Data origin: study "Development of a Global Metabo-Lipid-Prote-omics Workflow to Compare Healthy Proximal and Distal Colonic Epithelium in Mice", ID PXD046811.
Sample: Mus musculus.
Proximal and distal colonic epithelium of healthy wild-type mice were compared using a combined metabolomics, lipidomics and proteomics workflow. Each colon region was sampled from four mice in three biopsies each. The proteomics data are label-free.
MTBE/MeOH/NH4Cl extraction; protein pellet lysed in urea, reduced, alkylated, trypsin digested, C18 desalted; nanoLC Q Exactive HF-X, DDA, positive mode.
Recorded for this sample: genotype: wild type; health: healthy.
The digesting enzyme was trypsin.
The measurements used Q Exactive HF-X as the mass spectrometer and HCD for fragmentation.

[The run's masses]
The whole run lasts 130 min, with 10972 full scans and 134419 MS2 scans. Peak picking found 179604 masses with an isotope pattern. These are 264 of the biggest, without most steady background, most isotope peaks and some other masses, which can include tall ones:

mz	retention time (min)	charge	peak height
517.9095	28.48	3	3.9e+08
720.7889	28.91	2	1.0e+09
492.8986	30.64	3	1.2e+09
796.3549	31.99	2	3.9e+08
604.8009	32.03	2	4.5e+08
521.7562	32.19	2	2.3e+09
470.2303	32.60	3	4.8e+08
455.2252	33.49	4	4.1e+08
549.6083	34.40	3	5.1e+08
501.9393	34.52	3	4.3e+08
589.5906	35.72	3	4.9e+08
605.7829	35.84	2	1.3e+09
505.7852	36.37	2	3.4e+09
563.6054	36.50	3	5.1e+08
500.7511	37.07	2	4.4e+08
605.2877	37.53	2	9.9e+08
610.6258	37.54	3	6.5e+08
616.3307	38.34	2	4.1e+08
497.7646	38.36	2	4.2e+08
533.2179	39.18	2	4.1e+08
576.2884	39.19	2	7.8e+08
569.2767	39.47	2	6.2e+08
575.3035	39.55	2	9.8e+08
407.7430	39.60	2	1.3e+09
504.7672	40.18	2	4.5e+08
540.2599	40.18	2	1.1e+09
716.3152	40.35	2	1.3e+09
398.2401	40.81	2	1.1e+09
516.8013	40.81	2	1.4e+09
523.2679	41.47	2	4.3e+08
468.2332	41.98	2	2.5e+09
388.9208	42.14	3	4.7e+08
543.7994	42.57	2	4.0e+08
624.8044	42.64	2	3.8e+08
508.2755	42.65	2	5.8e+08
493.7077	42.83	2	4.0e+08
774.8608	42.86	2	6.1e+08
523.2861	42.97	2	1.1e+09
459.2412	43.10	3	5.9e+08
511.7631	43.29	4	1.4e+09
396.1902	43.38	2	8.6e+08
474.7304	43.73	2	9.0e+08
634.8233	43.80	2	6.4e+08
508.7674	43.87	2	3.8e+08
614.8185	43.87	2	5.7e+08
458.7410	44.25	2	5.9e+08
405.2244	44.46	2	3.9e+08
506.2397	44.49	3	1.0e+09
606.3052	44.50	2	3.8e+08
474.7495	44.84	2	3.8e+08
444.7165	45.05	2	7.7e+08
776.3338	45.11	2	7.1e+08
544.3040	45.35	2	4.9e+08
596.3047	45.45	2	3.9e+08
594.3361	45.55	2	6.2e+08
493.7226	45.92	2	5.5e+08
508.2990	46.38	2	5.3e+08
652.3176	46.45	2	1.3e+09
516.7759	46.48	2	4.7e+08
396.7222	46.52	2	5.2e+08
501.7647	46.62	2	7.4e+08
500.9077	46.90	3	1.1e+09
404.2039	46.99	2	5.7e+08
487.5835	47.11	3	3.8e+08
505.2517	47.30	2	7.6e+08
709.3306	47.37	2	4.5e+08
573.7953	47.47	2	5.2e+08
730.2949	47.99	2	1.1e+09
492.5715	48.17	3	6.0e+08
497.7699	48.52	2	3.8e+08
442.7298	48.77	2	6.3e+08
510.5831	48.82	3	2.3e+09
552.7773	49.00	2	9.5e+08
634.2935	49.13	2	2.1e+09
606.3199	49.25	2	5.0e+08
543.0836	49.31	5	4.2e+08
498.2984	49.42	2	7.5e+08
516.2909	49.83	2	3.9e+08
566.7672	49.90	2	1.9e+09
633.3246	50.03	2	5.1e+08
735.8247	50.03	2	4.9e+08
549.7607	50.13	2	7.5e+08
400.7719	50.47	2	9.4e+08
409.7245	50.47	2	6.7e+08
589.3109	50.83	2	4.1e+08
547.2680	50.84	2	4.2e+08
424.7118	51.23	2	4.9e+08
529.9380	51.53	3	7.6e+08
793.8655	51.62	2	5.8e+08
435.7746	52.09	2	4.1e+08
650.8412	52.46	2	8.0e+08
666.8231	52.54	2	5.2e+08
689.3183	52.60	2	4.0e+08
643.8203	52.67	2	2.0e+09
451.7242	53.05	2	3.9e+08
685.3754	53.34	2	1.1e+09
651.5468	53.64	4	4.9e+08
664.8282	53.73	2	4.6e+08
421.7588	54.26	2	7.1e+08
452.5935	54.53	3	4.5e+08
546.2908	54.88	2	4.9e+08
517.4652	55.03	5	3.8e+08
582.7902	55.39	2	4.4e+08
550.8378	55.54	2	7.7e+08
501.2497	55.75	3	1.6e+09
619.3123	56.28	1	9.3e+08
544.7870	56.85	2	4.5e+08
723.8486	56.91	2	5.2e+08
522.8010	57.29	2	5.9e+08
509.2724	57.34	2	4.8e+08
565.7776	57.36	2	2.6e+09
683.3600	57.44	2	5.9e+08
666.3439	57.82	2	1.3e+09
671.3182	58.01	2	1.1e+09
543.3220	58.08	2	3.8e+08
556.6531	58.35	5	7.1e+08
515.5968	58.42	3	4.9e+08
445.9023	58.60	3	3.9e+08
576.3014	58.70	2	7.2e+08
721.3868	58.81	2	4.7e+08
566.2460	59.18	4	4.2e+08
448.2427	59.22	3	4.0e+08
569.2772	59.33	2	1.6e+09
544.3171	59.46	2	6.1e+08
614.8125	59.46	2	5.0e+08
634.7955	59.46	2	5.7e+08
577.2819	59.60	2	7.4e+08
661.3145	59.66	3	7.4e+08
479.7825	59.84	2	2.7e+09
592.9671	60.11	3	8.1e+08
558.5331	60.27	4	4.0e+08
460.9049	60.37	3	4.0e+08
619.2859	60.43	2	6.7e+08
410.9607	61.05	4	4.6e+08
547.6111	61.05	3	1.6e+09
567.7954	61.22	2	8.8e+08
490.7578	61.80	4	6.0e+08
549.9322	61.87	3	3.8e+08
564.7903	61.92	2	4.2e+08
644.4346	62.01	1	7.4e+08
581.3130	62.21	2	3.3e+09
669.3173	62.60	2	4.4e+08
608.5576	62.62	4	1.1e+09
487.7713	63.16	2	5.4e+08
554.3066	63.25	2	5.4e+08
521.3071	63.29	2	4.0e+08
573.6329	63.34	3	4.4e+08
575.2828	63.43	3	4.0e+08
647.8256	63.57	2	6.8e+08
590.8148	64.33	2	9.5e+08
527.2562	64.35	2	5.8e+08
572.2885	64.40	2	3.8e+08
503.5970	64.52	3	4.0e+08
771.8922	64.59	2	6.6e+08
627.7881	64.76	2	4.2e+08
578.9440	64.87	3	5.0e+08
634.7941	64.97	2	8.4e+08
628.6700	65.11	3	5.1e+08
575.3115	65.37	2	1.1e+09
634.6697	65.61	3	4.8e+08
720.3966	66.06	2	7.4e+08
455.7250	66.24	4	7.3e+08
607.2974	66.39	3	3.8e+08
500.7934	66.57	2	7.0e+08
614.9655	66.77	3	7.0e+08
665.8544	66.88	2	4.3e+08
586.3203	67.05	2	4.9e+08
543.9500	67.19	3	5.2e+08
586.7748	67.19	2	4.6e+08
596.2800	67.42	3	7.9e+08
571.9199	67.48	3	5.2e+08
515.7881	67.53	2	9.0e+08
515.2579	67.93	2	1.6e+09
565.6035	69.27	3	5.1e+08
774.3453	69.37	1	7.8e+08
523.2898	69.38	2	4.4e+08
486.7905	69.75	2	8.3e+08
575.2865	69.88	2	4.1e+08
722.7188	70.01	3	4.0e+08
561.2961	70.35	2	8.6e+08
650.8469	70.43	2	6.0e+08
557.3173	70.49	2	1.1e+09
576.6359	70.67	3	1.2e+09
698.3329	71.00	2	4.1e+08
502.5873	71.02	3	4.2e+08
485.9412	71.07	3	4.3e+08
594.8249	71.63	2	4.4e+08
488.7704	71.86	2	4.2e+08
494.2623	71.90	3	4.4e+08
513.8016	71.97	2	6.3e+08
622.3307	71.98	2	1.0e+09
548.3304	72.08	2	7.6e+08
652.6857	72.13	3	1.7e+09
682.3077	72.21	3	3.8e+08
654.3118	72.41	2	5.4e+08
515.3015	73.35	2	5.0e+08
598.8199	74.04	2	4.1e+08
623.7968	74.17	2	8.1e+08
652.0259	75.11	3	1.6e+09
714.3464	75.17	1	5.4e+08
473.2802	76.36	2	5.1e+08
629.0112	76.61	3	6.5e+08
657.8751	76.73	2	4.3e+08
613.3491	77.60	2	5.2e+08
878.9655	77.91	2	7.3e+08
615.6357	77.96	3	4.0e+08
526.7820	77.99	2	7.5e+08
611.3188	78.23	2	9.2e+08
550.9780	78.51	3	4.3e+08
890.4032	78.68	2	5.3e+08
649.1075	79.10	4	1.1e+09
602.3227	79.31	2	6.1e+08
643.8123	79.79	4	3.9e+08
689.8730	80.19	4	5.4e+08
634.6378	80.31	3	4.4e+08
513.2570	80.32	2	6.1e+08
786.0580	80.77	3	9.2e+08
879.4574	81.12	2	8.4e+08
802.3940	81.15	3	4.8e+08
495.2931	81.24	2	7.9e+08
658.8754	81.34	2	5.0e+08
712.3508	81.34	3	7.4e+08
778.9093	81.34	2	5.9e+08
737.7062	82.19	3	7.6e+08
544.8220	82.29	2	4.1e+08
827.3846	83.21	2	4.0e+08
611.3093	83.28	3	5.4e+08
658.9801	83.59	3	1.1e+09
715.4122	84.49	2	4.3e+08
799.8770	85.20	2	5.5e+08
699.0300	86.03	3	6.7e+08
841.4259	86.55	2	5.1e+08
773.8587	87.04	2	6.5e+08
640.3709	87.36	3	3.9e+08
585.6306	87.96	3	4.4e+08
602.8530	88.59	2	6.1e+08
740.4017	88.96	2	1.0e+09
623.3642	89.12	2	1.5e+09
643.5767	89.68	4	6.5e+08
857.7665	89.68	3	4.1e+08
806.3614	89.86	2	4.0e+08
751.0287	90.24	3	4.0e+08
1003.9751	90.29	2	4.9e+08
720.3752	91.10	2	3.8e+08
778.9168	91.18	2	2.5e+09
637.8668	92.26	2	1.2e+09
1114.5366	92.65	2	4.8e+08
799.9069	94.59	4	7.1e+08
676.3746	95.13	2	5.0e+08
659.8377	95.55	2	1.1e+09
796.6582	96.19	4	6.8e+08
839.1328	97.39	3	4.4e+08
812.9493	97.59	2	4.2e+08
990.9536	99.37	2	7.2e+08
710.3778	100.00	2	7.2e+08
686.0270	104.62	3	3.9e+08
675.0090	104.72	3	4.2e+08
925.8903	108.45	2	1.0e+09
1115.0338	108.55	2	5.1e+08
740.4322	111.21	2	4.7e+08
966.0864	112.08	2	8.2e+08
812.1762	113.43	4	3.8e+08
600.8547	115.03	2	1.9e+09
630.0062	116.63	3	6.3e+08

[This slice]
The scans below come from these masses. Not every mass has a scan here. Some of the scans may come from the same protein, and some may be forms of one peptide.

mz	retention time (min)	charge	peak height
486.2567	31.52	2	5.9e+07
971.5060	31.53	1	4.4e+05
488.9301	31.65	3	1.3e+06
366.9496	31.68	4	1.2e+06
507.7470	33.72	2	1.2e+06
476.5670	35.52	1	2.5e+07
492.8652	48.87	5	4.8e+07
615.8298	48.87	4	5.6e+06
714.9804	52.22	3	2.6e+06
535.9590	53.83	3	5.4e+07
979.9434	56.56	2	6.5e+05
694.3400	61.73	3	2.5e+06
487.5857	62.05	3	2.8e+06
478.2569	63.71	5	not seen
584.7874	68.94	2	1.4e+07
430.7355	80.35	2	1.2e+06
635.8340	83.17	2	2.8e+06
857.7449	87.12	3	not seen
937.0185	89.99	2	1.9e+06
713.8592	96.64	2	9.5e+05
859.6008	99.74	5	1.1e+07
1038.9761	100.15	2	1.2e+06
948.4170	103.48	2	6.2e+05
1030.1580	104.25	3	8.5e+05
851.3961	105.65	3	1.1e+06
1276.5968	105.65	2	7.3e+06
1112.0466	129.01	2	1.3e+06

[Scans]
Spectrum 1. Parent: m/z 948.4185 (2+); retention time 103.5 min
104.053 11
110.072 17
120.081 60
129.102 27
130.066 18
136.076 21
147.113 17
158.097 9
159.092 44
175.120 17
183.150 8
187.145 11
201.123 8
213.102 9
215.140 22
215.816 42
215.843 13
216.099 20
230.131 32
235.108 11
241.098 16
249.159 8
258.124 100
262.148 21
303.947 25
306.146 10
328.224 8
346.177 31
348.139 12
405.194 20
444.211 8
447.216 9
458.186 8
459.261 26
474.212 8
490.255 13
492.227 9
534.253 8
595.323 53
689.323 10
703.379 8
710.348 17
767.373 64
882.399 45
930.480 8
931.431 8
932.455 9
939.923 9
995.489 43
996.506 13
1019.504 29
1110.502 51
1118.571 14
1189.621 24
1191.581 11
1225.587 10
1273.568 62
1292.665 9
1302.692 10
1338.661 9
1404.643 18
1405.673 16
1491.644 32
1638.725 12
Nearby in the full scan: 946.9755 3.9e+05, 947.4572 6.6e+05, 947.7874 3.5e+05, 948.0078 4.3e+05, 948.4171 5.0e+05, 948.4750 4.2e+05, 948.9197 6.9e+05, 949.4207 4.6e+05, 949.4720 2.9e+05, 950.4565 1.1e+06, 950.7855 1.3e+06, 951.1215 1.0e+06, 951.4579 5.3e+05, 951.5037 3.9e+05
Fragment assignments: 175.120 (y1); 262.148 (y2); 595.323 (y5); 710.348 (y6); 767.373 (y7); 882.399 (y8); 995.489 (y9); 1110.502 (y10); 1273.568 (y11); 1491.644 (y13); 1638.725 (y14); 258.124 (b2); 405.194 (b3); 492.227 (b4); 474.212 (b4-H2O); 230.131 (a2); 201.123 (int. IS); 235.108 (int. FS); 306.146 (int. AFS); 104.053 (imm M); 120.081 (imm F); 136.076 (imm Y); 159.092 (imm W)
Shortlist: {"WAFSMYDLDGN[+0.9840]GYISR": "99%"}
Protein: Hippocalcin-like protein 1 (Hpcal1, P62748) (or a close relative)

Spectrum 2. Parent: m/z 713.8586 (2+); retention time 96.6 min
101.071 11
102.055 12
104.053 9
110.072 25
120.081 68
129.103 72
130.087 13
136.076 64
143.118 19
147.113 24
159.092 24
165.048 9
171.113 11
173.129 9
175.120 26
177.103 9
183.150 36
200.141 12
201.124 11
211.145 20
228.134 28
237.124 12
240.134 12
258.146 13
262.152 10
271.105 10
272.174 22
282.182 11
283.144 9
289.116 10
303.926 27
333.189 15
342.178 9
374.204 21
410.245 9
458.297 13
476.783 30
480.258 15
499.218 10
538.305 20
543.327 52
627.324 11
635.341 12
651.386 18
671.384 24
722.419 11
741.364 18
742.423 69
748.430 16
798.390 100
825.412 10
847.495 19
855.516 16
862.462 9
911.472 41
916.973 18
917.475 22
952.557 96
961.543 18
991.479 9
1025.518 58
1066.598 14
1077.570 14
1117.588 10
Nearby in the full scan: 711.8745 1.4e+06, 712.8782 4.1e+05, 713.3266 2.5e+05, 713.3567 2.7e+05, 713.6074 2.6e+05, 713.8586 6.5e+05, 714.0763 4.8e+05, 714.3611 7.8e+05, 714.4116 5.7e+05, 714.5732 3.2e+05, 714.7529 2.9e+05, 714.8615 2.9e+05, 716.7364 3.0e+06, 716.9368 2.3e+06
Fragment assignments: 175.120 (y1); 262.152 (y2); 333.189 (y3); 480.258 (y4); 627.324 (y5); 741.364 (y6); 798.390 (y7); 911.472 (y8); 1025.518 (y9); 289.116 (b4); 271.105 (b4-H2O); 499.218 (b6-NH3); 240.134 (int. SGL-H2O); 258.146 (int. SGL); 120.081 (imm F)
Shortlist: {"GSSGLNLGNFFASR": "99%"}
Protein: Peptidyl-glycine alpha-amidating monooxygenase (Pam, P97467)
Likely interfering peptide: TYKELLVNLNPIAQPLASR (3+, m/z 714.08): 543.327 (y5); 635.341 (b5); 671.384 (y6); 742.423 (y7); 748.430 (b6); 847.495 (b7); 952.557 (y9); 961.543 (b8); 1066.598 (y10)

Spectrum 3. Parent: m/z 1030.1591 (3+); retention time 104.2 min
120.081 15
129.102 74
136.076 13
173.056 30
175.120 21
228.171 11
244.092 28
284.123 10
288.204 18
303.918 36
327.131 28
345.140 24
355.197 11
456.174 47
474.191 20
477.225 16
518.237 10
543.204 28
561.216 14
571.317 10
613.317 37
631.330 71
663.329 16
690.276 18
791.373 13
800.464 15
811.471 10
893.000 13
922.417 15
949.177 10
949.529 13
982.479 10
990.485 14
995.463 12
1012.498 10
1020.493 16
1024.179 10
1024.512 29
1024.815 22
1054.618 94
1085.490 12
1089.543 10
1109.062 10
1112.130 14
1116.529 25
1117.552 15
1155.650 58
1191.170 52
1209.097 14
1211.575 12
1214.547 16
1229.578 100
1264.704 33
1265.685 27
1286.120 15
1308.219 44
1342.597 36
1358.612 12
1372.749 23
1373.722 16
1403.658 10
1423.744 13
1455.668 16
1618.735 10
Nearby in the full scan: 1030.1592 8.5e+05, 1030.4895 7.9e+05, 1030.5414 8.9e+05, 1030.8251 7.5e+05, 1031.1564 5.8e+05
Fragment assignments: 175.120 (y1); 477.225 (y4); 663.329 (y6); 791.373 (y7); 922.417 (y8); 1085.490 (y9); 1214.547 (y10); 1342.597 (y12); 1455.668 (y13); 1618.735 (y14); 1229.578 (y22 2+); 1286.120 (y23 2+); 518.237 (b4); 631.330 (b5); 1116.529 (b10); 613.317 (b5-H2O); 284.123 (int. PEG); 355.197 (int. PEK); 120.081 (imm F); 136.076 (imm Y)
Shortlist: {"C[+39.9949]FVKLPEGTTPEKYLGAEYMQSVGNMR": "70%", "something else": "30%"}
Protein: Serotransferrin (Tf, Q921I1), if the peptide is right

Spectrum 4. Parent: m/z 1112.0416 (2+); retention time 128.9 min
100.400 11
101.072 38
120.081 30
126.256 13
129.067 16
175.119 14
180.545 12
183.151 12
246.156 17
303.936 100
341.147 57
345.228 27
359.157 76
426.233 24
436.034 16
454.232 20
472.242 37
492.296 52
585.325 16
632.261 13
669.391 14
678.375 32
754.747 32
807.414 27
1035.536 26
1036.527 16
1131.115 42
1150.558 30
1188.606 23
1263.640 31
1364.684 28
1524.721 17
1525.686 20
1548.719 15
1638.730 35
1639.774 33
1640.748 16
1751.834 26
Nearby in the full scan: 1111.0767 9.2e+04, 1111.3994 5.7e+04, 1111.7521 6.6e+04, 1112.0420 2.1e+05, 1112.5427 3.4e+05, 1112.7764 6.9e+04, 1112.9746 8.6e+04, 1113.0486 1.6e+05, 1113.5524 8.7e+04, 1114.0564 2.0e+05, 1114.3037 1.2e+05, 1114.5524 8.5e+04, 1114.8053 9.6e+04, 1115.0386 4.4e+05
Fragment assignments: 175.119 (y1); 246.156 (y2); 345.228 (y3); 492.296 (y4); 678.375 (y5); 807.414 (y6); 1035.536 (y8); 1150.558 (y9); 1263.640 (y10); 1364.684 (y11); 1524.721 (y12); 1751.834 (y14); 359.157 (b3); 472.242 (b4); 585.325 (b5); 341.147 (b3-H2O); 454.232 (b4-H2O); 101.072 (imm Q); 120.081 (imm F)
Shortlist: {"ETQILNC[+57.0215]TLDDIEWFVAR": "99%"}
Protein: Epidermal growth factor receptor kinase substrate 8-like protein 2 (Eps8l2, Q99K30)

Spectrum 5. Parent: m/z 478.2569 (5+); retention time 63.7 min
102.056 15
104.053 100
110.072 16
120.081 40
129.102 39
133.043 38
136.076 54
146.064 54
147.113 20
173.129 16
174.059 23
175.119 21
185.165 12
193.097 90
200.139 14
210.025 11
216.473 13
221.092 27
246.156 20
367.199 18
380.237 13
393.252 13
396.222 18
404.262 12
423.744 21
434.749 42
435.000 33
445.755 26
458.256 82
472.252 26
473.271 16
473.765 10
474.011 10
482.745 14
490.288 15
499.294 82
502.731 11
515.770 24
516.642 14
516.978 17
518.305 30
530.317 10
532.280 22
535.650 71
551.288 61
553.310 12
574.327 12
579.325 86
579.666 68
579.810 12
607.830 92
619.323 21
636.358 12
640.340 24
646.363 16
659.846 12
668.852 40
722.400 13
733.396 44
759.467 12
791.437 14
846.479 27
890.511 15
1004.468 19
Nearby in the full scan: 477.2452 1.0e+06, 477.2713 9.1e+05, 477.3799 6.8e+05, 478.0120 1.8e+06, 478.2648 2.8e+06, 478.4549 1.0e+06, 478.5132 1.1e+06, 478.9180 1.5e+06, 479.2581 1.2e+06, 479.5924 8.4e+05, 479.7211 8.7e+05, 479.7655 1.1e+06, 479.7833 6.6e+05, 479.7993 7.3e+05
Fragment assignments: 147.113 (y1); 393.252 (y7 2+); 499.294 (y9 2+); 1004.468 (b8); 502.731 (b8 2+); 129.102 (y1-H2O); 490.288 (y9-H2O 2+); 200.139 (a2); 102.056 (imm E); 120.081 (imm F); 133.043 (imm C(cam))
Shortlist: {"NLKQEDFELLC[+57.0215]PDGTRKPVK": "60%", "something else": "40%"}
Protein: Serotransferrin (Tf, Q921I1), if the peptide is right

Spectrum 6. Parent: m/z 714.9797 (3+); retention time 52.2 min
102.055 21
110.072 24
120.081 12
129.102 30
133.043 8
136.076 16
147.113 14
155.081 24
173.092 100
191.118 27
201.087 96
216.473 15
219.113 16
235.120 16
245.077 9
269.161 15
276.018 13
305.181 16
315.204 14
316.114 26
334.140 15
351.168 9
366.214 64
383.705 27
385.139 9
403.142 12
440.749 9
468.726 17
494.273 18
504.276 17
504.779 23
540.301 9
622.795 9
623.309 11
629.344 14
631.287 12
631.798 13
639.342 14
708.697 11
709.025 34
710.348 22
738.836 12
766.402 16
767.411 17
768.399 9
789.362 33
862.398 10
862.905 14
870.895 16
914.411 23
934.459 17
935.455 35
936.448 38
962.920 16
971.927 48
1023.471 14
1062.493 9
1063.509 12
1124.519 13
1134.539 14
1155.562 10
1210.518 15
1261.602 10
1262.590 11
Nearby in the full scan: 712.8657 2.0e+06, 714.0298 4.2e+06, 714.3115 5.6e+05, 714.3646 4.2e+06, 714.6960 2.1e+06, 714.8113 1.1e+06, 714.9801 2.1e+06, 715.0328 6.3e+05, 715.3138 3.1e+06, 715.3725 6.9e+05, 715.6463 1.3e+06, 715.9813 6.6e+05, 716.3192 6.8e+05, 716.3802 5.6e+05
Fragment assignments: 269.161 (y2); 366.214 (y3); 494.273 (y5); 623.309 (y6); 710.348 (y7); 936.448 (y9); 468.726 (y9 2+); 1023.471 (y10); 1124.519 (y11); 631.287 (y12 2+); 738.836 (y14 2+); 789.362 (y15 2+); 870.895 (y16 2+); 914.411 (y17 2+); 971.927 (y18 2+); 201.087 (b2); 316.114 (b3); 403.142 (b4); 962.920 (y18-H2O 2+); 385.139 (b4-H2O); 173.092 (a2); 235.120 (int. PH); 245.077 (int. ED); 102.055 (imm E); 110.072 (imm H); 136.076 (imm Y)
Shortlist: {"AEDSYTSQHTSPESEGAPHL": "99%"}
Protein: Epidermal growth factor receptor kinase substrate 8-like protein 2 (Eps8l2, Q99K30)
Likely interfering peptide: MREIVHIQAGQC[+57.0215]GNQIGTK (3+, m/z 714.03): 147.113 (y1); 305.181 (y3); 629.344 (b5); 766.402 (b6); 1062.493 (y10); 1261.602 (y12)

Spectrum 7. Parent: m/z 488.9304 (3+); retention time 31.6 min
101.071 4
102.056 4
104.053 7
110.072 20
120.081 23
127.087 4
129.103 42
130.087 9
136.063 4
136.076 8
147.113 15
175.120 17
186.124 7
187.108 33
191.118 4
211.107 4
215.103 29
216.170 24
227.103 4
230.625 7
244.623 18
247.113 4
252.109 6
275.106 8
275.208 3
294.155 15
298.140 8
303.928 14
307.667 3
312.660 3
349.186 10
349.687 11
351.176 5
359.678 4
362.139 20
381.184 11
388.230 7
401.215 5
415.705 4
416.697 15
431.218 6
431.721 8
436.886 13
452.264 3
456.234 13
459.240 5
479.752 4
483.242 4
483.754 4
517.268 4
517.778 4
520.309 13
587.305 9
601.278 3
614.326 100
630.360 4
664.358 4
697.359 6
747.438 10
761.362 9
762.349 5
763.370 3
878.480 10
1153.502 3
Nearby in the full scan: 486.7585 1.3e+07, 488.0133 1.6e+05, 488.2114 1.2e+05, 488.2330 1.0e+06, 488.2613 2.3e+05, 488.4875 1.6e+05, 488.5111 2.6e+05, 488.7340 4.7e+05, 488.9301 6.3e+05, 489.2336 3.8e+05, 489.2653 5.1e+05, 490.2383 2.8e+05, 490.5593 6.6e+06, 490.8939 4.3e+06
Fragment assignments: 147.113 (y1); 275.208 (y2); 520.309 (y5); 747.438 (y7); 878.480 (y8); 664.358 (y12 2+); 252.109 (b2); 351.176 (b3); 244.623 (b4 2+); 587.305 (b5); 294.155 (b5 2+); 359.678 (b6 2+); 416.697 (b7 2+); 129.103 (y1-H2O); 130.087 (y1-NH3); 104.053 (imm M); 110.072 (imm H)
Shortlist: {"HNVHVMNISTGKK": "99%"}
Protein: WD repeat-containing protein 13 (Wdr13, Q91V09)
Likely interfering peptide: DVM[+15.9949]PEVNR (2+, m/z 488.23): 175.120 (y1); 215.103 (b2); 362.139 (b3); 388.230 (y3); 614.326 (y5); 761.362 (y6)

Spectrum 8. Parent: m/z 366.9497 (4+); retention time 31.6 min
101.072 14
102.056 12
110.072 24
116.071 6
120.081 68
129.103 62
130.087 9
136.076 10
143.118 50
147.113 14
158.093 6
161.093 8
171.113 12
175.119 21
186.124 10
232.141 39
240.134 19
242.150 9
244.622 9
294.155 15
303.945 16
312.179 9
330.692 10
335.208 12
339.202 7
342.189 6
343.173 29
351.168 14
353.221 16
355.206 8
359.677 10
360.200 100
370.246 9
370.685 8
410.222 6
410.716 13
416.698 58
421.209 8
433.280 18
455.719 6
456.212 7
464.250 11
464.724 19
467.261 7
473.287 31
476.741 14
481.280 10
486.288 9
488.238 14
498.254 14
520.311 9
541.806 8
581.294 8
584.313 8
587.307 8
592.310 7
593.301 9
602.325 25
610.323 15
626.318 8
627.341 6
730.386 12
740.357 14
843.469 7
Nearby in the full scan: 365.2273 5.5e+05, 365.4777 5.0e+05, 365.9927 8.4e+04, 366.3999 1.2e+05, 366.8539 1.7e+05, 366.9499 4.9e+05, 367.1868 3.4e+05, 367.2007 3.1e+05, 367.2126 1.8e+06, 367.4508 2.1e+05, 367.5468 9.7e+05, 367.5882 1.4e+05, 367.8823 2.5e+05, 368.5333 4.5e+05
The same neutral mass as scan 7, in a different charge state and at about the same time. Shared peaks include scan 7's b4 2+, b5, b5 2+, b6 2+, b7 2+, y1 and y5.
Fragment assignments: 147.113 (y1); 433.280 (y4); 520.311 (y5); 488.238 (b4); 244.622 (b4 2+); 587.307 (b5); 294.155 (b5 2+); 359.677 (b6 2+); 416.698 (b7 2+); 129.103 (y1-H2O); 130.087 (y1-NH3); 464.724 (b8-NH3 2+); 110.072 (imm H)
Shortlist: {"HNVHVMNISTGKK": "99%"}
Protein: WD repeat-containing protein 13 (Wdr13, Q91V09)
Likely interfering peptide: QKLQELQGR (3+, m/z 367.21): 175.119 (y1); 232.141 (y2); 360.200 (y3); 370.246 (b3); 473.287 (y4); 602.325 (y5); 730.386 (y6); 843.469 (y7)

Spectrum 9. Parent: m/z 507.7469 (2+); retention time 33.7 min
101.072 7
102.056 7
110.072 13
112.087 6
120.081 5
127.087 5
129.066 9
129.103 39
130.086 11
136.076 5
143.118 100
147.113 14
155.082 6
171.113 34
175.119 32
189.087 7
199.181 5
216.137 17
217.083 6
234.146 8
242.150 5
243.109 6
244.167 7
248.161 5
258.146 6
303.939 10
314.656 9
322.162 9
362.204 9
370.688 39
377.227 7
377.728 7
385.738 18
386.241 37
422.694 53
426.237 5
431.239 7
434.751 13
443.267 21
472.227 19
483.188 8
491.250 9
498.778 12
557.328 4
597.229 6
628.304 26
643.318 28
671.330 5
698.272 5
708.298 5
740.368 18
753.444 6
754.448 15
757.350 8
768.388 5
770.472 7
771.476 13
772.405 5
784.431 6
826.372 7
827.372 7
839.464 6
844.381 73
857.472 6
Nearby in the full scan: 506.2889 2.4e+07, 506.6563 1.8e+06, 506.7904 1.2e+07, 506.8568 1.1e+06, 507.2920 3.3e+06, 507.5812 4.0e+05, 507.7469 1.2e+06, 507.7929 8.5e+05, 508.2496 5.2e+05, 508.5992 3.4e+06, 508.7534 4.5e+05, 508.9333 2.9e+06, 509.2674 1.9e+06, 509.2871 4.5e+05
Fragment assignments: 147.113 (y1); 248.161 (y2); 362.204 (y3); 491.250 (y4); 628.304 (y5); 314.656 (y5 2+); 757.350 (y6); 844.381 (y7); 422.694 (y7 2+); 472.227 (y8 2+); 171.113 (b2); 258.146 (b3); 129.103 (y1-H2O); 130.086 (y1-NH3); 826.372 (y7-H2O); 143.118 (a2); 189.087 (int. SE-CO); 217.083 (int. SE); 483.188 (int. SEHE); 102.056 (imm E); 110.072 (imm H)
Shortlist: {"AVSEHENTK": "99%"}
Protein: Serotransferrin (Tf, Q921I1)

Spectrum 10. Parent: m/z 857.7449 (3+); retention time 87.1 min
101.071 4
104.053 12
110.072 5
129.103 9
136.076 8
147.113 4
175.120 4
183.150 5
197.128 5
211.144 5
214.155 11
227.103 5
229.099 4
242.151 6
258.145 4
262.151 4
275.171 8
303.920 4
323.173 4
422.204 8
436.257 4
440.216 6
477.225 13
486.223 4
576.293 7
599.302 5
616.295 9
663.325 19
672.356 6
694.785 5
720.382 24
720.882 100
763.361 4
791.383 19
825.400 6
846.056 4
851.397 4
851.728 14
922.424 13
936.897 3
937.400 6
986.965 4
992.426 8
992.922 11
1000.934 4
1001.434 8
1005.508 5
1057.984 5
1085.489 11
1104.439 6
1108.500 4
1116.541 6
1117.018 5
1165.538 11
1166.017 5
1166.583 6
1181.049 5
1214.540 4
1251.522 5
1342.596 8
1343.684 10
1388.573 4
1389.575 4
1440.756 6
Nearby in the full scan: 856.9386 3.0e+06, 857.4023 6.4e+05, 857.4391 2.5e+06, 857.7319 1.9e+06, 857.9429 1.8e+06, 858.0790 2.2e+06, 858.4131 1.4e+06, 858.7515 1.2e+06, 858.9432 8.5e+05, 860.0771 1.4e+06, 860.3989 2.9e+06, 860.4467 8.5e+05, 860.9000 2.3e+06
Fragment assignments: 175.120 (y1); 477.225 (y4); 576.293 (y5); 663.325 (y6); 791.383 (y7); 922.424 (y8); 1085.489 (y9); 1214.540 (y10); 1342.596 (y12); 986.965 (y17 2+); 1181.049 (y21 2+); 211.144 (b2); 599.302 (b6); 825.400 (b8); 183.150 (a2); 242.151 (int. LGA); 486.223 (int. PEGTT); 101.071 (imm Q); 104.053 (imm M); 136.076 (imm Y)
Shortlist: {"LPEGTTPEKYLGAEYMQSVGNMR": "99%"}
Protein: Serotransferrin (Tf, Q921I1)

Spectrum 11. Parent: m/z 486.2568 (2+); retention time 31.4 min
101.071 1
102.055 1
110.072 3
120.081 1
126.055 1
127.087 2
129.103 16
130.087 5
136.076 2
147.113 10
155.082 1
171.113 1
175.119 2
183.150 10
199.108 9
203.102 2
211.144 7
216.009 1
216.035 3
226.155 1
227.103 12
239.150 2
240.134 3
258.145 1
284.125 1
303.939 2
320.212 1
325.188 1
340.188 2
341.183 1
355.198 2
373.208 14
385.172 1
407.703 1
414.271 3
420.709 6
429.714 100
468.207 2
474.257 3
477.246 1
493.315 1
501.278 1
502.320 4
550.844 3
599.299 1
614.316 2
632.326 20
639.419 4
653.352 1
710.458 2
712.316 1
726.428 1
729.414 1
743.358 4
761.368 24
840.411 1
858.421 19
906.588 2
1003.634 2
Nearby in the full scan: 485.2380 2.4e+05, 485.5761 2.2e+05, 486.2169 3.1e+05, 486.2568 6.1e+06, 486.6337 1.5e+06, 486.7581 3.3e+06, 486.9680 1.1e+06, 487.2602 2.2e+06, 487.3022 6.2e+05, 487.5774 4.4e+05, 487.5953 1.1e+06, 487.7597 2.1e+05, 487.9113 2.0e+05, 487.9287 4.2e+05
Fragment assignments: 147.113 (y1); 373.208 (y3); 474.257 (y4); 632.326 (y6); 761.368 (y7); 858.421 (y8); 429.714 (y8 2+); 211.144 (b2); 340.188 (b3); 599.299 (b6); 129.103 (y1-H2O); 130.087 (y1-NH3); 258.145 (y2-H2O); 355.198 (y3-H2O); 614.316 (y6-H2O); 743.358 (y7-H2O); 840.411 (y8-H2O); 420.709 (y8-H2O 2+); 183.150 (a2); 477.246 (parent-H2O 2+); 171.113 (int. TP-CO); 199.108 (int. TP); 203.102 (int. TT); 227.103 (int. PE); 284.125 (int. PEG); 385.172 (int. PEGT); 102.055 (imm E)
Shortlist: {"LPEGTTPEK": "99%"}
Protein: Serotransferrin (Tf, Q921I1)
Likely interfering peptide: QKTPPPVAPKPAVK (3+, m/z 486.63): 414.271 (y4); 639.419 (y6); 710.458 (y7); 1003.634 (y10)

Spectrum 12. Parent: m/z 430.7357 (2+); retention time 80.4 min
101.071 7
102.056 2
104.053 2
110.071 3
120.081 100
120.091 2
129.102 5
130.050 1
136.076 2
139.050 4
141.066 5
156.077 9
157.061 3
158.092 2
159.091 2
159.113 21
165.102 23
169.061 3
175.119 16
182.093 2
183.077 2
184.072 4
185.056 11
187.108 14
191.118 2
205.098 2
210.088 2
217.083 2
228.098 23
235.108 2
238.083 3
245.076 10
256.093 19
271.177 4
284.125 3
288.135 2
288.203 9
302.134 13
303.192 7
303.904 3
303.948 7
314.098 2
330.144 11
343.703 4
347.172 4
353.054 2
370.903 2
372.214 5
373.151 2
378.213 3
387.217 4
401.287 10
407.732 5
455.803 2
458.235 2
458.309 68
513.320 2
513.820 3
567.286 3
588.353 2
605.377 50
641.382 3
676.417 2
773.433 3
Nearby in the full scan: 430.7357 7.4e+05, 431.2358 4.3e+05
Fragment assignments: 175.119 (y1); 288.203 (y2); 401.287 (y3); 458.309 (y4); 605.377 (y5); 303.192 (y5 2+); 676.417 (y6); 185.056 (b2); 256.093 (b3); 158.092 (y1-NH3); 271.177 (y2-NH3); 588.353 (y5-NH3); 238.083 (b3-H2O); 157.061 (a2); 228.098 (a3); 205.098 (int. FG); 120.081 (imm F)
Shortlist: {"D[-18.0106]SAFGLLR": "55%", "DS[-18.0106]AFGLLR": "30%"}
Protein: Serotransferrin (Tf, Q921I1)

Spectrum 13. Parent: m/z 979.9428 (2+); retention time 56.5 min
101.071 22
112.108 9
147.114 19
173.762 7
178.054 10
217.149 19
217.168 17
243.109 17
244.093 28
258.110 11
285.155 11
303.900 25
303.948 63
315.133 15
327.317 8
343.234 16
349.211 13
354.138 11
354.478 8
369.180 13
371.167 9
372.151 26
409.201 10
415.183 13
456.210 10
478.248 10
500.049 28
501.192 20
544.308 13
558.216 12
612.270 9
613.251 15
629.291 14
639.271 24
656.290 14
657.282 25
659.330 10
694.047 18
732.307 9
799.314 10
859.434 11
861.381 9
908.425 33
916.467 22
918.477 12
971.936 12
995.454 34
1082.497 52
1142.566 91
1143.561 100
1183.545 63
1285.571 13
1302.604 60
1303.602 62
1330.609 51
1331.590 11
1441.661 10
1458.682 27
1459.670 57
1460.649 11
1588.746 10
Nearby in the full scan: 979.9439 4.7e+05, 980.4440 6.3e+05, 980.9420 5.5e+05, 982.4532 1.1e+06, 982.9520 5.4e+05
Fragment assignments: 147.114 (y1); 343.234 (y3); 544.308 (y5); 659.330 (y6); 916.467 (y9); 1142.566 (y11); 1302.604 (y12); 1458.682 (y14); 244.093 (b2); 372.151 (b3); 501.192 (b4); 558.216 (b5); 657.282 (b6); 1285.571 (y12-NH3); 1441.661 (y14-NH3); 354.138 (b3-H2O); 639.271 (b6-H2O); 799.314 (b7-H2O); 629.291 (a6); 101.071 (imm Q); 1143.561 (y11 M+1); 1303.602 (y12 M+1)
Shortlist: {"N[+0.9840]QQEGVC[+57.0215]PEGSIDNSPVK": "85%", "NQ[+0.9840]QEGVC[+57.0215]PEGSIDNSPVK": "10%"}
Protein: Serotransferrin (Tf, Q921I1)

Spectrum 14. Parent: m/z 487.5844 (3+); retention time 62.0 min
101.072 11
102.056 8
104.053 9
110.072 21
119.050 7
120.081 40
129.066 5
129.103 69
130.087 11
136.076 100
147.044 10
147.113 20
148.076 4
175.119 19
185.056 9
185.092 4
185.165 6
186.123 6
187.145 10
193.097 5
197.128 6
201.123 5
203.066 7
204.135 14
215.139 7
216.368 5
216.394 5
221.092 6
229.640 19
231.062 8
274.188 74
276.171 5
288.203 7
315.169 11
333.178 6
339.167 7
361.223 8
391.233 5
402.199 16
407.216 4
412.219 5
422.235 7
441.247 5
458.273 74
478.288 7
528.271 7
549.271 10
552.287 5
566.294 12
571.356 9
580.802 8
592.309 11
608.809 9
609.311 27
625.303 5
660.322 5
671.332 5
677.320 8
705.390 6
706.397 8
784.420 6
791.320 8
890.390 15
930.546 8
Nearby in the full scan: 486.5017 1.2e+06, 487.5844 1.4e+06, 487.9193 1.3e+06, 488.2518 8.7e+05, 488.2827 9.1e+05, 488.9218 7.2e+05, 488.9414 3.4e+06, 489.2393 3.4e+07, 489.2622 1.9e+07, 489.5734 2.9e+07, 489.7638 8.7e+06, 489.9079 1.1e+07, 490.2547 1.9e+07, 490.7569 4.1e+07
Fragment assignments: 147.113 (y1); 204.135 (y2); 333.178 (y3); 671.332 (y6); 784.420 (y7); 186.123 (b2); 402.199 (b4); 549.271 (b5); 677.320 (b6); 339.167 (b6 2+); 129.103 (y1-H2O); 130.087 (y1-NH3); 315.169 (y3-H2O); 101.072 (imm Q); 102.056 (imm E); 120.081 (imm F)
Shortlist: {"KGTDFQLN[-17.0265]QLEGK": "45%", "KGTDFQLNQ[-17.0265]LEGK": "25%", "something else": "30%"}
Protein: Serotransferrin (Tf, Q921I1), if the peptide is right

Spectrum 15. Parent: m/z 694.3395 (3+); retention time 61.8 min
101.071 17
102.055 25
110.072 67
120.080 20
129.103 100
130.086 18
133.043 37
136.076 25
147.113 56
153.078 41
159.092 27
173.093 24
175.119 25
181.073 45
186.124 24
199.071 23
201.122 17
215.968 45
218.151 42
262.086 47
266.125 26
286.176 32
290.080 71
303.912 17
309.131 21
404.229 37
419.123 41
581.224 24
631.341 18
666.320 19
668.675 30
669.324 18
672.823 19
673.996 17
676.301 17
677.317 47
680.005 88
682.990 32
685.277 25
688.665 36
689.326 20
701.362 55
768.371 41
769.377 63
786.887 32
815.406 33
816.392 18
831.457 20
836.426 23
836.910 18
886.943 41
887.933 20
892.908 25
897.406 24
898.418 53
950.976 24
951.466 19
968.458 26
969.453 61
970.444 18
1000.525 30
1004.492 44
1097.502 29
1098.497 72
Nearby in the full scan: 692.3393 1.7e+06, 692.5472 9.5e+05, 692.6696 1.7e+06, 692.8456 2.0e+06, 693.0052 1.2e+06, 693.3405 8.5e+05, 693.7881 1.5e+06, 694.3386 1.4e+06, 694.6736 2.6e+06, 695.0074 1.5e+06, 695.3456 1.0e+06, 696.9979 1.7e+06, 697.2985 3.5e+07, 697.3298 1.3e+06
Fragment assignments: 147.113 (y1); 218.151 (y2); 404.229 (y3); 701.362 (y6); 815.406 (y7); 1000.525 (y9); 786.887 (y14 2+); 836.426 (y15 2+); 886.943 (y16 2+); 950.976 (y17 2+); 181.073 (b1); 309.131 (b2); 129.103 (y1-H2O); 130.086 (y1-NH3); 201.122 (y2-NH3); 153.078 (a1); 688.665 (parent-NH3 3+); 101.071 (imm Q); 102.055 (imm E); 110.072 (imm H); 159.092 (imm W)
Shortlist: {"[+43.0058]-HQTVLDNTEGKNPAEWAK": "85%", "something else": "15%"}
Protein: Serotransferrin (Tf, Q921I1)

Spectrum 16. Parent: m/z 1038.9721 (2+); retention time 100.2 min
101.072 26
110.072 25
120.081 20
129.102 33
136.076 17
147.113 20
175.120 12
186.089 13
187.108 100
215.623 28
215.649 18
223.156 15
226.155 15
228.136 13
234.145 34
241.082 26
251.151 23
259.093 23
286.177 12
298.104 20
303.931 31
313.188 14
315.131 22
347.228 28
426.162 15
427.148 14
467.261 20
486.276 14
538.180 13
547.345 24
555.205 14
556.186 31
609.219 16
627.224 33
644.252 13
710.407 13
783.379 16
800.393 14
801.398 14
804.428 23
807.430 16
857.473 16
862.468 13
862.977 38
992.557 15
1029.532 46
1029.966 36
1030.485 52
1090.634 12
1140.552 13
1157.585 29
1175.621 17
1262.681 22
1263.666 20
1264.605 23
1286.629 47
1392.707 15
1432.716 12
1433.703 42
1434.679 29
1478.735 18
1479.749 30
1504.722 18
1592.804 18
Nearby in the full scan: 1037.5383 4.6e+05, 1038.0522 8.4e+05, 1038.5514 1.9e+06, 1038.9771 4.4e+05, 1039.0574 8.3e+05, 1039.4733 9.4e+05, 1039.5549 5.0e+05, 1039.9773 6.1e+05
Fragment assignments: 147.113 (y1); 234.145 (y2); 347.228 (y3); 547.345 (y5); 710.407 (y6); 857.473 (y7); 1029.532 (y9); 1157.585 (y10); 1286.629 (y11); 1433.703 (y12); 1504.722 (y13); 186.089 (b2); 315.131 (b3); 644.252 (b6); 129.102 (y1-H2O); 1140.552 (y10-NH3); 298.104 (b3-NH3); 426.162 (b4-H2O); 427.148 (b4-NH3); 555.205 (b5-H2O); 556.186 (b5-NH3); 627.224 (b6-NH3); 101.072 (a1); 1029.966 (parent-H2O 2+); 241.082 (int. EE-H2O); 259.093 (int. EE); 120.081 (imm F); 136.076 (imm Y)
Shortlist: {"QGEEEAFEQGDFYSLLSK": "99%"}
Protein: Peptidyl-glycine alpha-amidating monooxygenase (Pam, P97467)

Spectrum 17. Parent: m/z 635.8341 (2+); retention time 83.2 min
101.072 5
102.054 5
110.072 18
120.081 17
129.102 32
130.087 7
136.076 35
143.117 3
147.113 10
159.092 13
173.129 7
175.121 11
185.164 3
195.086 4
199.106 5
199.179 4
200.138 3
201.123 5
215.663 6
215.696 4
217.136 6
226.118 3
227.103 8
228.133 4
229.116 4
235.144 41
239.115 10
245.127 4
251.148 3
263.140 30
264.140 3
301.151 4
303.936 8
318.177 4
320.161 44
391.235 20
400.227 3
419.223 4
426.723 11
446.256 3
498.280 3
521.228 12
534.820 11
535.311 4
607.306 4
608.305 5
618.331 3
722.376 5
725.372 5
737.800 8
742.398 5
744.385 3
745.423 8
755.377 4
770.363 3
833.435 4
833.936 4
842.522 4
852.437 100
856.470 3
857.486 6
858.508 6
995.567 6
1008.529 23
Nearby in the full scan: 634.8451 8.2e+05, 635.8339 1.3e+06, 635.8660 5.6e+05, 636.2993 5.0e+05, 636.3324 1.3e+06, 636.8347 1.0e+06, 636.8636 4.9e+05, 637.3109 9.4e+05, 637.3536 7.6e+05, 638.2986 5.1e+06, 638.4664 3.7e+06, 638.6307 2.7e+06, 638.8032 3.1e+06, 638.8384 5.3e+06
Fragment assignments: 175.121 (y1); 755.377 (y6); 852.437 (y7); 426.723 (y7 2+); 1008.529 (y9); 263.140 (b2); 320.161 (b3); 245.127 (b2-H2O); 235.144 (a2); 120.081 (imm F); 136.076 (imm Y)
Shortlist: {"YVGVPFYNVGR": "99%"}
Protein: GDP-fucose transporter 1 (Slc35c1, Q8BLX4)

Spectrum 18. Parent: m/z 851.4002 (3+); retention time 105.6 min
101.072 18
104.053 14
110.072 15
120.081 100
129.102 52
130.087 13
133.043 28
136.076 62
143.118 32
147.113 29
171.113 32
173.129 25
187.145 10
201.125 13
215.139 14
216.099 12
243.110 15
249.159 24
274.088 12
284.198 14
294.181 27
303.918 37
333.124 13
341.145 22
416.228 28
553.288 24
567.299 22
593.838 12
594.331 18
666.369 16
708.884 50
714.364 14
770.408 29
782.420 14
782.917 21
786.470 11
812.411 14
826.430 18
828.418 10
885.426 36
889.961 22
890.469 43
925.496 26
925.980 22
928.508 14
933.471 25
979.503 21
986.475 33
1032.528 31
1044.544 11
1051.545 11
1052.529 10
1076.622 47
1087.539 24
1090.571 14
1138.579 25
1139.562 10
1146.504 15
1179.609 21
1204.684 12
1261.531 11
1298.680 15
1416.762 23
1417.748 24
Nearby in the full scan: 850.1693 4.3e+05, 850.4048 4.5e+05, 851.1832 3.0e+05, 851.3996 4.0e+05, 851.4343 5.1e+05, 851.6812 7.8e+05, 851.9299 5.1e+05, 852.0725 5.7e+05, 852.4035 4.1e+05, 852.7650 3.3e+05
Fragment assignments: 147.113 (y1); 294.181 (y2); 567.299 (y4); 714.364 (y5); 828.418 (y6); 885.426 (y7); 986.475 (y8); 1146.504 (y9); 1261.531 (y10); 171.113 (b2); 284.198 (b3); 1090.571 (b10); 129.102 (y1-H2O); 130.087 (y1-NH3); 812.411 (b8-H2O); 925.496 (b9-H2O); 143.118 (a2); 101.072 (imm Q); 120.081 (imm F); 133.043 (imm C(cam))
Shortlist: {"AVLTSQETLFGGSDC[+57.0215]TGNFC[+57.0215]LFK": "99%"}
Protein: Serotransferrin (Tf, Q921I1)
Likely interfering peptide: KEEVGGAVYVFMNQAGASFPDQPSLLLHGPSR (4+, m/z 851.19): 416.228 (y4); 553.288 (y5); 666.369 (y6); 770.408 (b8); 933.471 (b9); 1076.622 (y10); 1179.609 (b11); 1204.684 (y11); 1416.762 (y13)

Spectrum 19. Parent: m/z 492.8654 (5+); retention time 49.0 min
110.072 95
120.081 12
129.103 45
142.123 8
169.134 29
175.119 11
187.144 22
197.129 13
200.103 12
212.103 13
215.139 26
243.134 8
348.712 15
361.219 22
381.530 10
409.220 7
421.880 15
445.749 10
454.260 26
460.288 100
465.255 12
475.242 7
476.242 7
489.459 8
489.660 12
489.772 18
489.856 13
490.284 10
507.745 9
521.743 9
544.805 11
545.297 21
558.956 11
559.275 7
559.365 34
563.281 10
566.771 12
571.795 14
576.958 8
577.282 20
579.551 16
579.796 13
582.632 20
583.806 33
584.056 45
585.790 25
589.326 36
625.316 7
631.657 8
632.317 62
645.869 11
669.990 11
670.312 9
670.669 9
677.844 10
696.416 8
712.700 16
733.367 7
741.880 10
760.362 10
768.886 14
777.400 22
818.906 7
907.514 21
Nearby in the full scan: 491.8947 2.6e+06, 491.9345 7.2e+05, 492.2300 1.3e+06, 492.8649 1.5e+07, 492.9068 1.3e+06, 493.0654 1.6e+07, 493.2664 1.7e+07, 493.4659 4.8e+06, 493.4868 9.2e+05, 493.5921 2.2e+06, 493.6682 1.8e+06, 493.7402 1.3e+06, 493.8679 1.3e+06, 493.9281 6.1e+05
Fragment assignments: 175.119 (y1); 361.219 (y3); 460.288 (y4); 696.416 (y6); 348.712 (y6 2+); 907.514 (y8); 454.260 (y8 2+); 589.326 (y11 2+); 645.869 (y12 2+); 558.956 (y15 3+); 582.632 (y16 3+); 631.657 (y17 3+); 712.700 (y19 3+); 585.790 (b10 2+); 741.880 (b13 2+); 777.400 (b14 2+); 445.749 (y8-NH3 2+); 544.805 (y10-H2O 2+); 545.297 (y10-NH3 2+); 577.282 (b10-NH3 2+); 733.367 (b13-NH3 2+); 768.886 (b14-NH3 2+); 489.459 (parent-NH3 5+); 169.134 (int. PV-CO); 197.129 (int. PV); 200.103 (int. AQ); 212.103 (int. PN); 110.072 (imm H); 120.081 (imm F); 489.660 (parent-NH3 5+ M+1); 489.856 (parent-NH3 5+ M+2)
Shortlist: {"KPVKDFASC[+57.0215]HLAQAPNHVVVSR": "99%"}
Protein: Serotransferrin (Tf, Q921I1)

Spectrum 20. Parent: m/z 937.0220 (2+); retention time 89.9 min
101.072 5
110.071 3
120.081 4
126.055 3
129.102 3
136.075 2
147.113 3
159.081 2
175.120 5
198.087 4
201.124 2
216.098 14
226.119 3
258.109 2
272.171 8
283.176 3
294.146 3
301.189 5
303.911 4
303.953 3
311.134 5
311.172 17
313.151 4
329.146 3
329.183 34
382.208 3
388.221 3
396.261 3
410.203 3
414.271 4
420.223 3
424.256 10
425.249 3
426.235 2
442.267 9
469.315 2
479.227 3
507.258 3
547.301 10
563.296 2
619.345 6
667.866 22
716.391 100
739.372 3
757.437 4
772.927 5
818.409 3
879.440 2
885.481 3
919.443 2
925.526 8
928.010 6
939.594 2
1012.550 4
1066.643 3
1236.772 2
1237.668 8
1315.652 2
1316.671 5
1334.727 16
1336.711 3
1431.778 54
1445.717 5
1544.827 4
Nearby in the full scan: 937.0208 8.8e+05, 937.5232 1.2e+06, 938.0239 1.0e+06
Fragment assignments: 175.120 (y1); 547.301 (y4); 757.437 (y6); 925.526 (y8); 1012.550 (y9); 1237.668 (y11); 619.345 (y11 2+); 1334.727 (y12); 667.866 (y12 2+); 1431.778 (y13); 716.391 (y13 2+); 772.927 (y14 2+); 216.098 (b2); 329.183 (b3); 442.267 (b4); 198.087 (b2-H2O); 311.172 (b3-H2O); 424.256 (b4-H2O); 101.072 (a1); 301.189 (a3); 414.271 (a4); 928.010 (parent-H2O 2+); 201.124 (int. SI); 226.119 (int. PQ); 313.151 (int. PQS); 410.203 (int. PPQS); 420.223 (int. PPPQ); 507.258 (int. PPPQS); 120.081 (imm F)
Shortlist: {"QSILPPPQSPAPIPFQR": "99%"}
Protein: Epidermal growth factor receptor kinase substrate 8-like protein 2 (Eps8l2, Q99K30)

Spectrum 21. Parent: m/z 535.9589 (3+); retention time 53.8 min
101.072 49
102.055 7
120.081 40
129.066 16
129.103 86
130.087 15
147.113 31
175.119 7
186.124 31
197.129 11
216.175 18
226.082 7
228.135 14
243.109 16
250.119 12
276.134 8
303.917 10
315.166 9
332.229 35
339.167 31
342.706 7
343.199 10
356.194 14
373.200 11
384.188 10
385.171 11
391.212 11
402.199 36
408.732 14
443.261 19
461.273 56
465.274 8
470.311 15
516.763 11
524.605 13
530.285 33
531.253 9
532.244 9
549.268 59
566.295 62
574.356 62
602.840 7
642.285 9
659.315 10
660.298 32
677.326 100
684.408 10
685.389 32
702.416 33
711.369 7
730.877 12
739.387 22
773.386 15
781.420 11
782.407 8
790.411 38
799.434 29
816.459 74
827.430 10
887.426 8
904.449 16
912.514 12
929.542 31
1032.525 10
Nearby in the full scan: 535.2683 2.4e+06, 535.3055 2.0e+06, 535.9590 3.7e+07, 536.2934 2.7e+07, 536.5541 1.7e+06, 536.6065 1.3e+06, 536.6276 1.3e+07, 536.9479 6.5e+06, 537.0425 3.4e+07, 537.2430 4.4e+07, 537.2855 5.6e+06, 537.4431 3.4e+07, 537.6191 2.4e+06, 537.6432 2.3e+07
Fragment assignments: 147.113 (y1); 332.229 (y3); 461.273 (y4); 574.356 (y5); 702.416 (y6); 816.459 (y7); 408.732 (y7 2+); 929.542 (y8); 465.274 (y8 2+); 602.840 (y10 2+); 739.387 (y13 2+); 186.124 (b2); 402.199 (b4); 549.268 (b5); 677.326 (b6); 339.167 (b6 2+); 790.411 (b7); 904.449 (b8); 516.763 (b9 2+); 129.103 (y1-H2O); 130.087 (y1-NH3); 443.261 (y4-H2O); 684.408 (y6-H2O); 685.389 (y6-NH3); 342.706 (y6-H2O 2+); 343.199 (y6-NH3 2+); 799.434 (y7-NH3); 912.514 (y8-NH3); 730.877 (y13-NH3 2+); 384.188 (b4-H2O); 385.171 (b4-NH3); 531.253 (b5-H2O); 532.244 (b5-NH3); 659.315 (b6-H2O); 660.298 (b6-NH3); 773.386 (b7-NH3); 887.426 (b8-NH3); 530.285 (parent-NH3 3+); 228.135 (int. LN); 243.109 (int. NQ); 276.134 (int. FQ); 315.166 (int. EGK); 356.194 (int. QLN); 101.072 (imm Q); 102.055 (imm E); 120.081 (imm F)
Shortlist: {"KGTDFQLNQLEGKK": "99%"}
Protein: Serotransferrin (Tf, Q921I1)

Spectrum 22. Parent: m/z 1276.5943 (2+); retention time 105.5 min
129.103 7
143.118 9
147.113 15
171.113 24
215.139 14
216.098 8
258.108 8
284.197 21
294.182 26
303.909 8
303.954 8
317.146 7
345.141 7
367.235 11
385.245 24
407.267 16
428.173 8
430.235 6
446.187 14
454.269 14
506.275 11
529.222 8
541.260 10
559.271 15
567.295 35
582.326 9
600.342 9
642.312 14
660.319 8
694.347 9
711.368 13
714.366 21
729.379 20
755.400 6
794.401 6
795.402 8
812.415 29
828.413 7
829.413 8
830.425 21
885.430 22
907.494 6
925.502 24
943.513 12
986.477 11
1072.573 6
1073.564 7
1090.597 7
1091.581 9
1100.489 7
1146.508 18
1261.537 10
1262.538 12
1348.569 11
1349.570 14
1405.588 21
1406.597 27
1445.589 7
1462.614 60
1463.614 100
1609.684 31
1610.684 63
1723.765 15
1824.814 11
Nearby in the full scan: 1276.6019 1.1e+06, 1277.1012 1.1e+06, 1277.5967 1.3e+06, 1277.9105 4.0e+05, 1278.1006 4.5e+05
The same neutral mass as scan 18, in a different charge state and at about the same time. The peaks in common include that scan's y2, y4, y5, y6, y7, y8, y9 and y10.
Fragment assignments: 147.113 (y1); 294.182 (y2); 407.267 (y3); 567.295 (y4); 714.366 (y5); 828.413 (y6); 885.430 (y7); 986.477 (y8); 1146.508 (y9); 1261.537 (y10); 1348.569 (y11); 1405.588 (y12); 1462.614 (y13); 1609.684 (y14); 171.113 (b2); 284.197 (b3); 385.245 (b4); 600.342 (b6); 729.379 (b7); 830.425 (b8); 943.513 (b9); 129.103 (y1-H2O); 1445.589 (y13-NH3); 367.235 (b4-H2O); 454.269 (b5-H2O); 582.326 (b6-H2O); 711.368 (b7-H2O); 812.415 (b8-H2O); 925.502 (b9-H2O); 1072.573 (b10-H2O); 1073.564 (b10-NH3); 143.118 (a2); 215.139 (int. LT); 216.098 (int. SQ); 258.108 (int. QE); 317.146 (int. TSQ); 345.141 (int. SQE); 446.187 (int. TSQE); 829.413 (y6 M+1); 1262.538 (y10 M+1); 1349.570 (y11 M+1); 1406.597 (y12 M+1); 1463.614 (y13 M+1)
Shortlist: {"AVLTSQETLFGGSDC[+57.0215]TGNFC[+57.0215]LFK": "99%"}
Protein: Serotransferrin (Tf, Q921I1)

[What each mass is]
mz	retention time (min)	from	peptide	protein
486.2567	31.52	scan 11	LPEGTTPEK	Tf
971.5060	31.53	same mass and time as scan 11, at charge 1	LPEGTTPEK	Tf
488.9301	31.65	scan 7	HNVHVMNISTGKK	Wdr13
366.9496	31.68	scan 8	HNVHVMNISTGKK	Wdr13
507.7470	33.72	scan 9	AVSEHENTK	Tf
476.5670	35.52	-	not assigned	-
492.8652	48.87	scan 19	KPVKDFASC[+57.0215]HLAQAPNHVVVSR	Tf
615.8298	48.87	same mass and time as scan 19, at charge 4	KPVKDFASC[+57.0215]HLAQAPNHVVVSR	Tf
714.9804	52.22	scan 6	AEDSYTSQHTSPESEGAPHL	Eps8l2
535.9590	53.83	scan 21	KGTDFQLNQLEGKK	Tf
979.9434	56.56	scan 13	N[+0.9840]QQEGVC[+57.0215]PEGSIDNSPVK (site uncertain)	Tf
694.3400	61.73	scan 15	[+43.0058]-HQTVLDNTEGKNPAEWAK	Tf
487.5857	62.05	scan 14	KGTDFQLN[-17.0265]QLEGK (only a guess)	Tf, if the peptide is right
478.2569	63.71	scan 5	NLKQEDFELLC[+57.0215]PDGTRKPVK (uncertain)	Tf, if the peptide is right
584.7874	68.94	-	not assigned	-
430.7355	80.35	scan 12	D[-18.0106]SAFGLLR (site uncertain)	Tf
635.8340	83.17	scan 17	YVGVPFYNVGR	Slc35c1
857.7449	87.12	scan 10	LPEGTTPEKYLGAEYMQSVGNMR	Tf
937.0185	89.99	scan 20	QSILPPPQSPAPIPFQR	Eps8l2
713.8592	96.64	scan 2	GSSGLNLGNFFASR	Pam
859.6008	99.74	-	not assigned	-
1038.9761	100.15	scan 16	QGEEEAFEQGDFYSLLSK	Pam
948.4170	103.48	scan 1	WAFSMYDLDGN[+0.9840]GYISR	Hpcal1 (or a close relative)
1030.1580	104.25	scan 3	C[+39.9949]FVKLPEGTTPEKYLGAEYMQSVGNMR (uncertain)	Tf, if the peptide is right
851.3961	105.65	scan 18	AVLTSQETLFGGSDC[+57.0215]TGNFC[+57.0215]LFK	Tf
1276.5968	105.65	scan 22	AVLTSQETLFGGSDC[+57.0215]TGNFC[+57.0215]LFK	Tf
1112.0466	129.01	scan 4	ETQILNC[+57.0215]TLDDIEWFVAR	Eps8l2

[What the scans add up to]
- Scans 2 and 16: 2 peptides of Peptidyl-glycine alpha-amidating monooxygenase (Pam, P97467). These scans cover residues 383-400 and 923-936 of its 979 residues.
- Scans 4, 6 and 20: 3 peptides of Epidermal growth factor receptor kinase substrate 8-like protein 2 (Eps8l2, Q99K30). These scans cover residues 196-212, 258-275 and 710-729 of its 729 residues.
- Scans 9, 10, 11, 12, 13, 15, 18, 19, 21 and 22: 9 peptides of Serotransferrin (Tf, Q921I1). These scans cover residues 29-37, 122-135, 316-323, 344-361, 555-572, 589-610, 619-641 and 659-681 of its 697 residues. Scans 3, 5 and 14 may belong here too.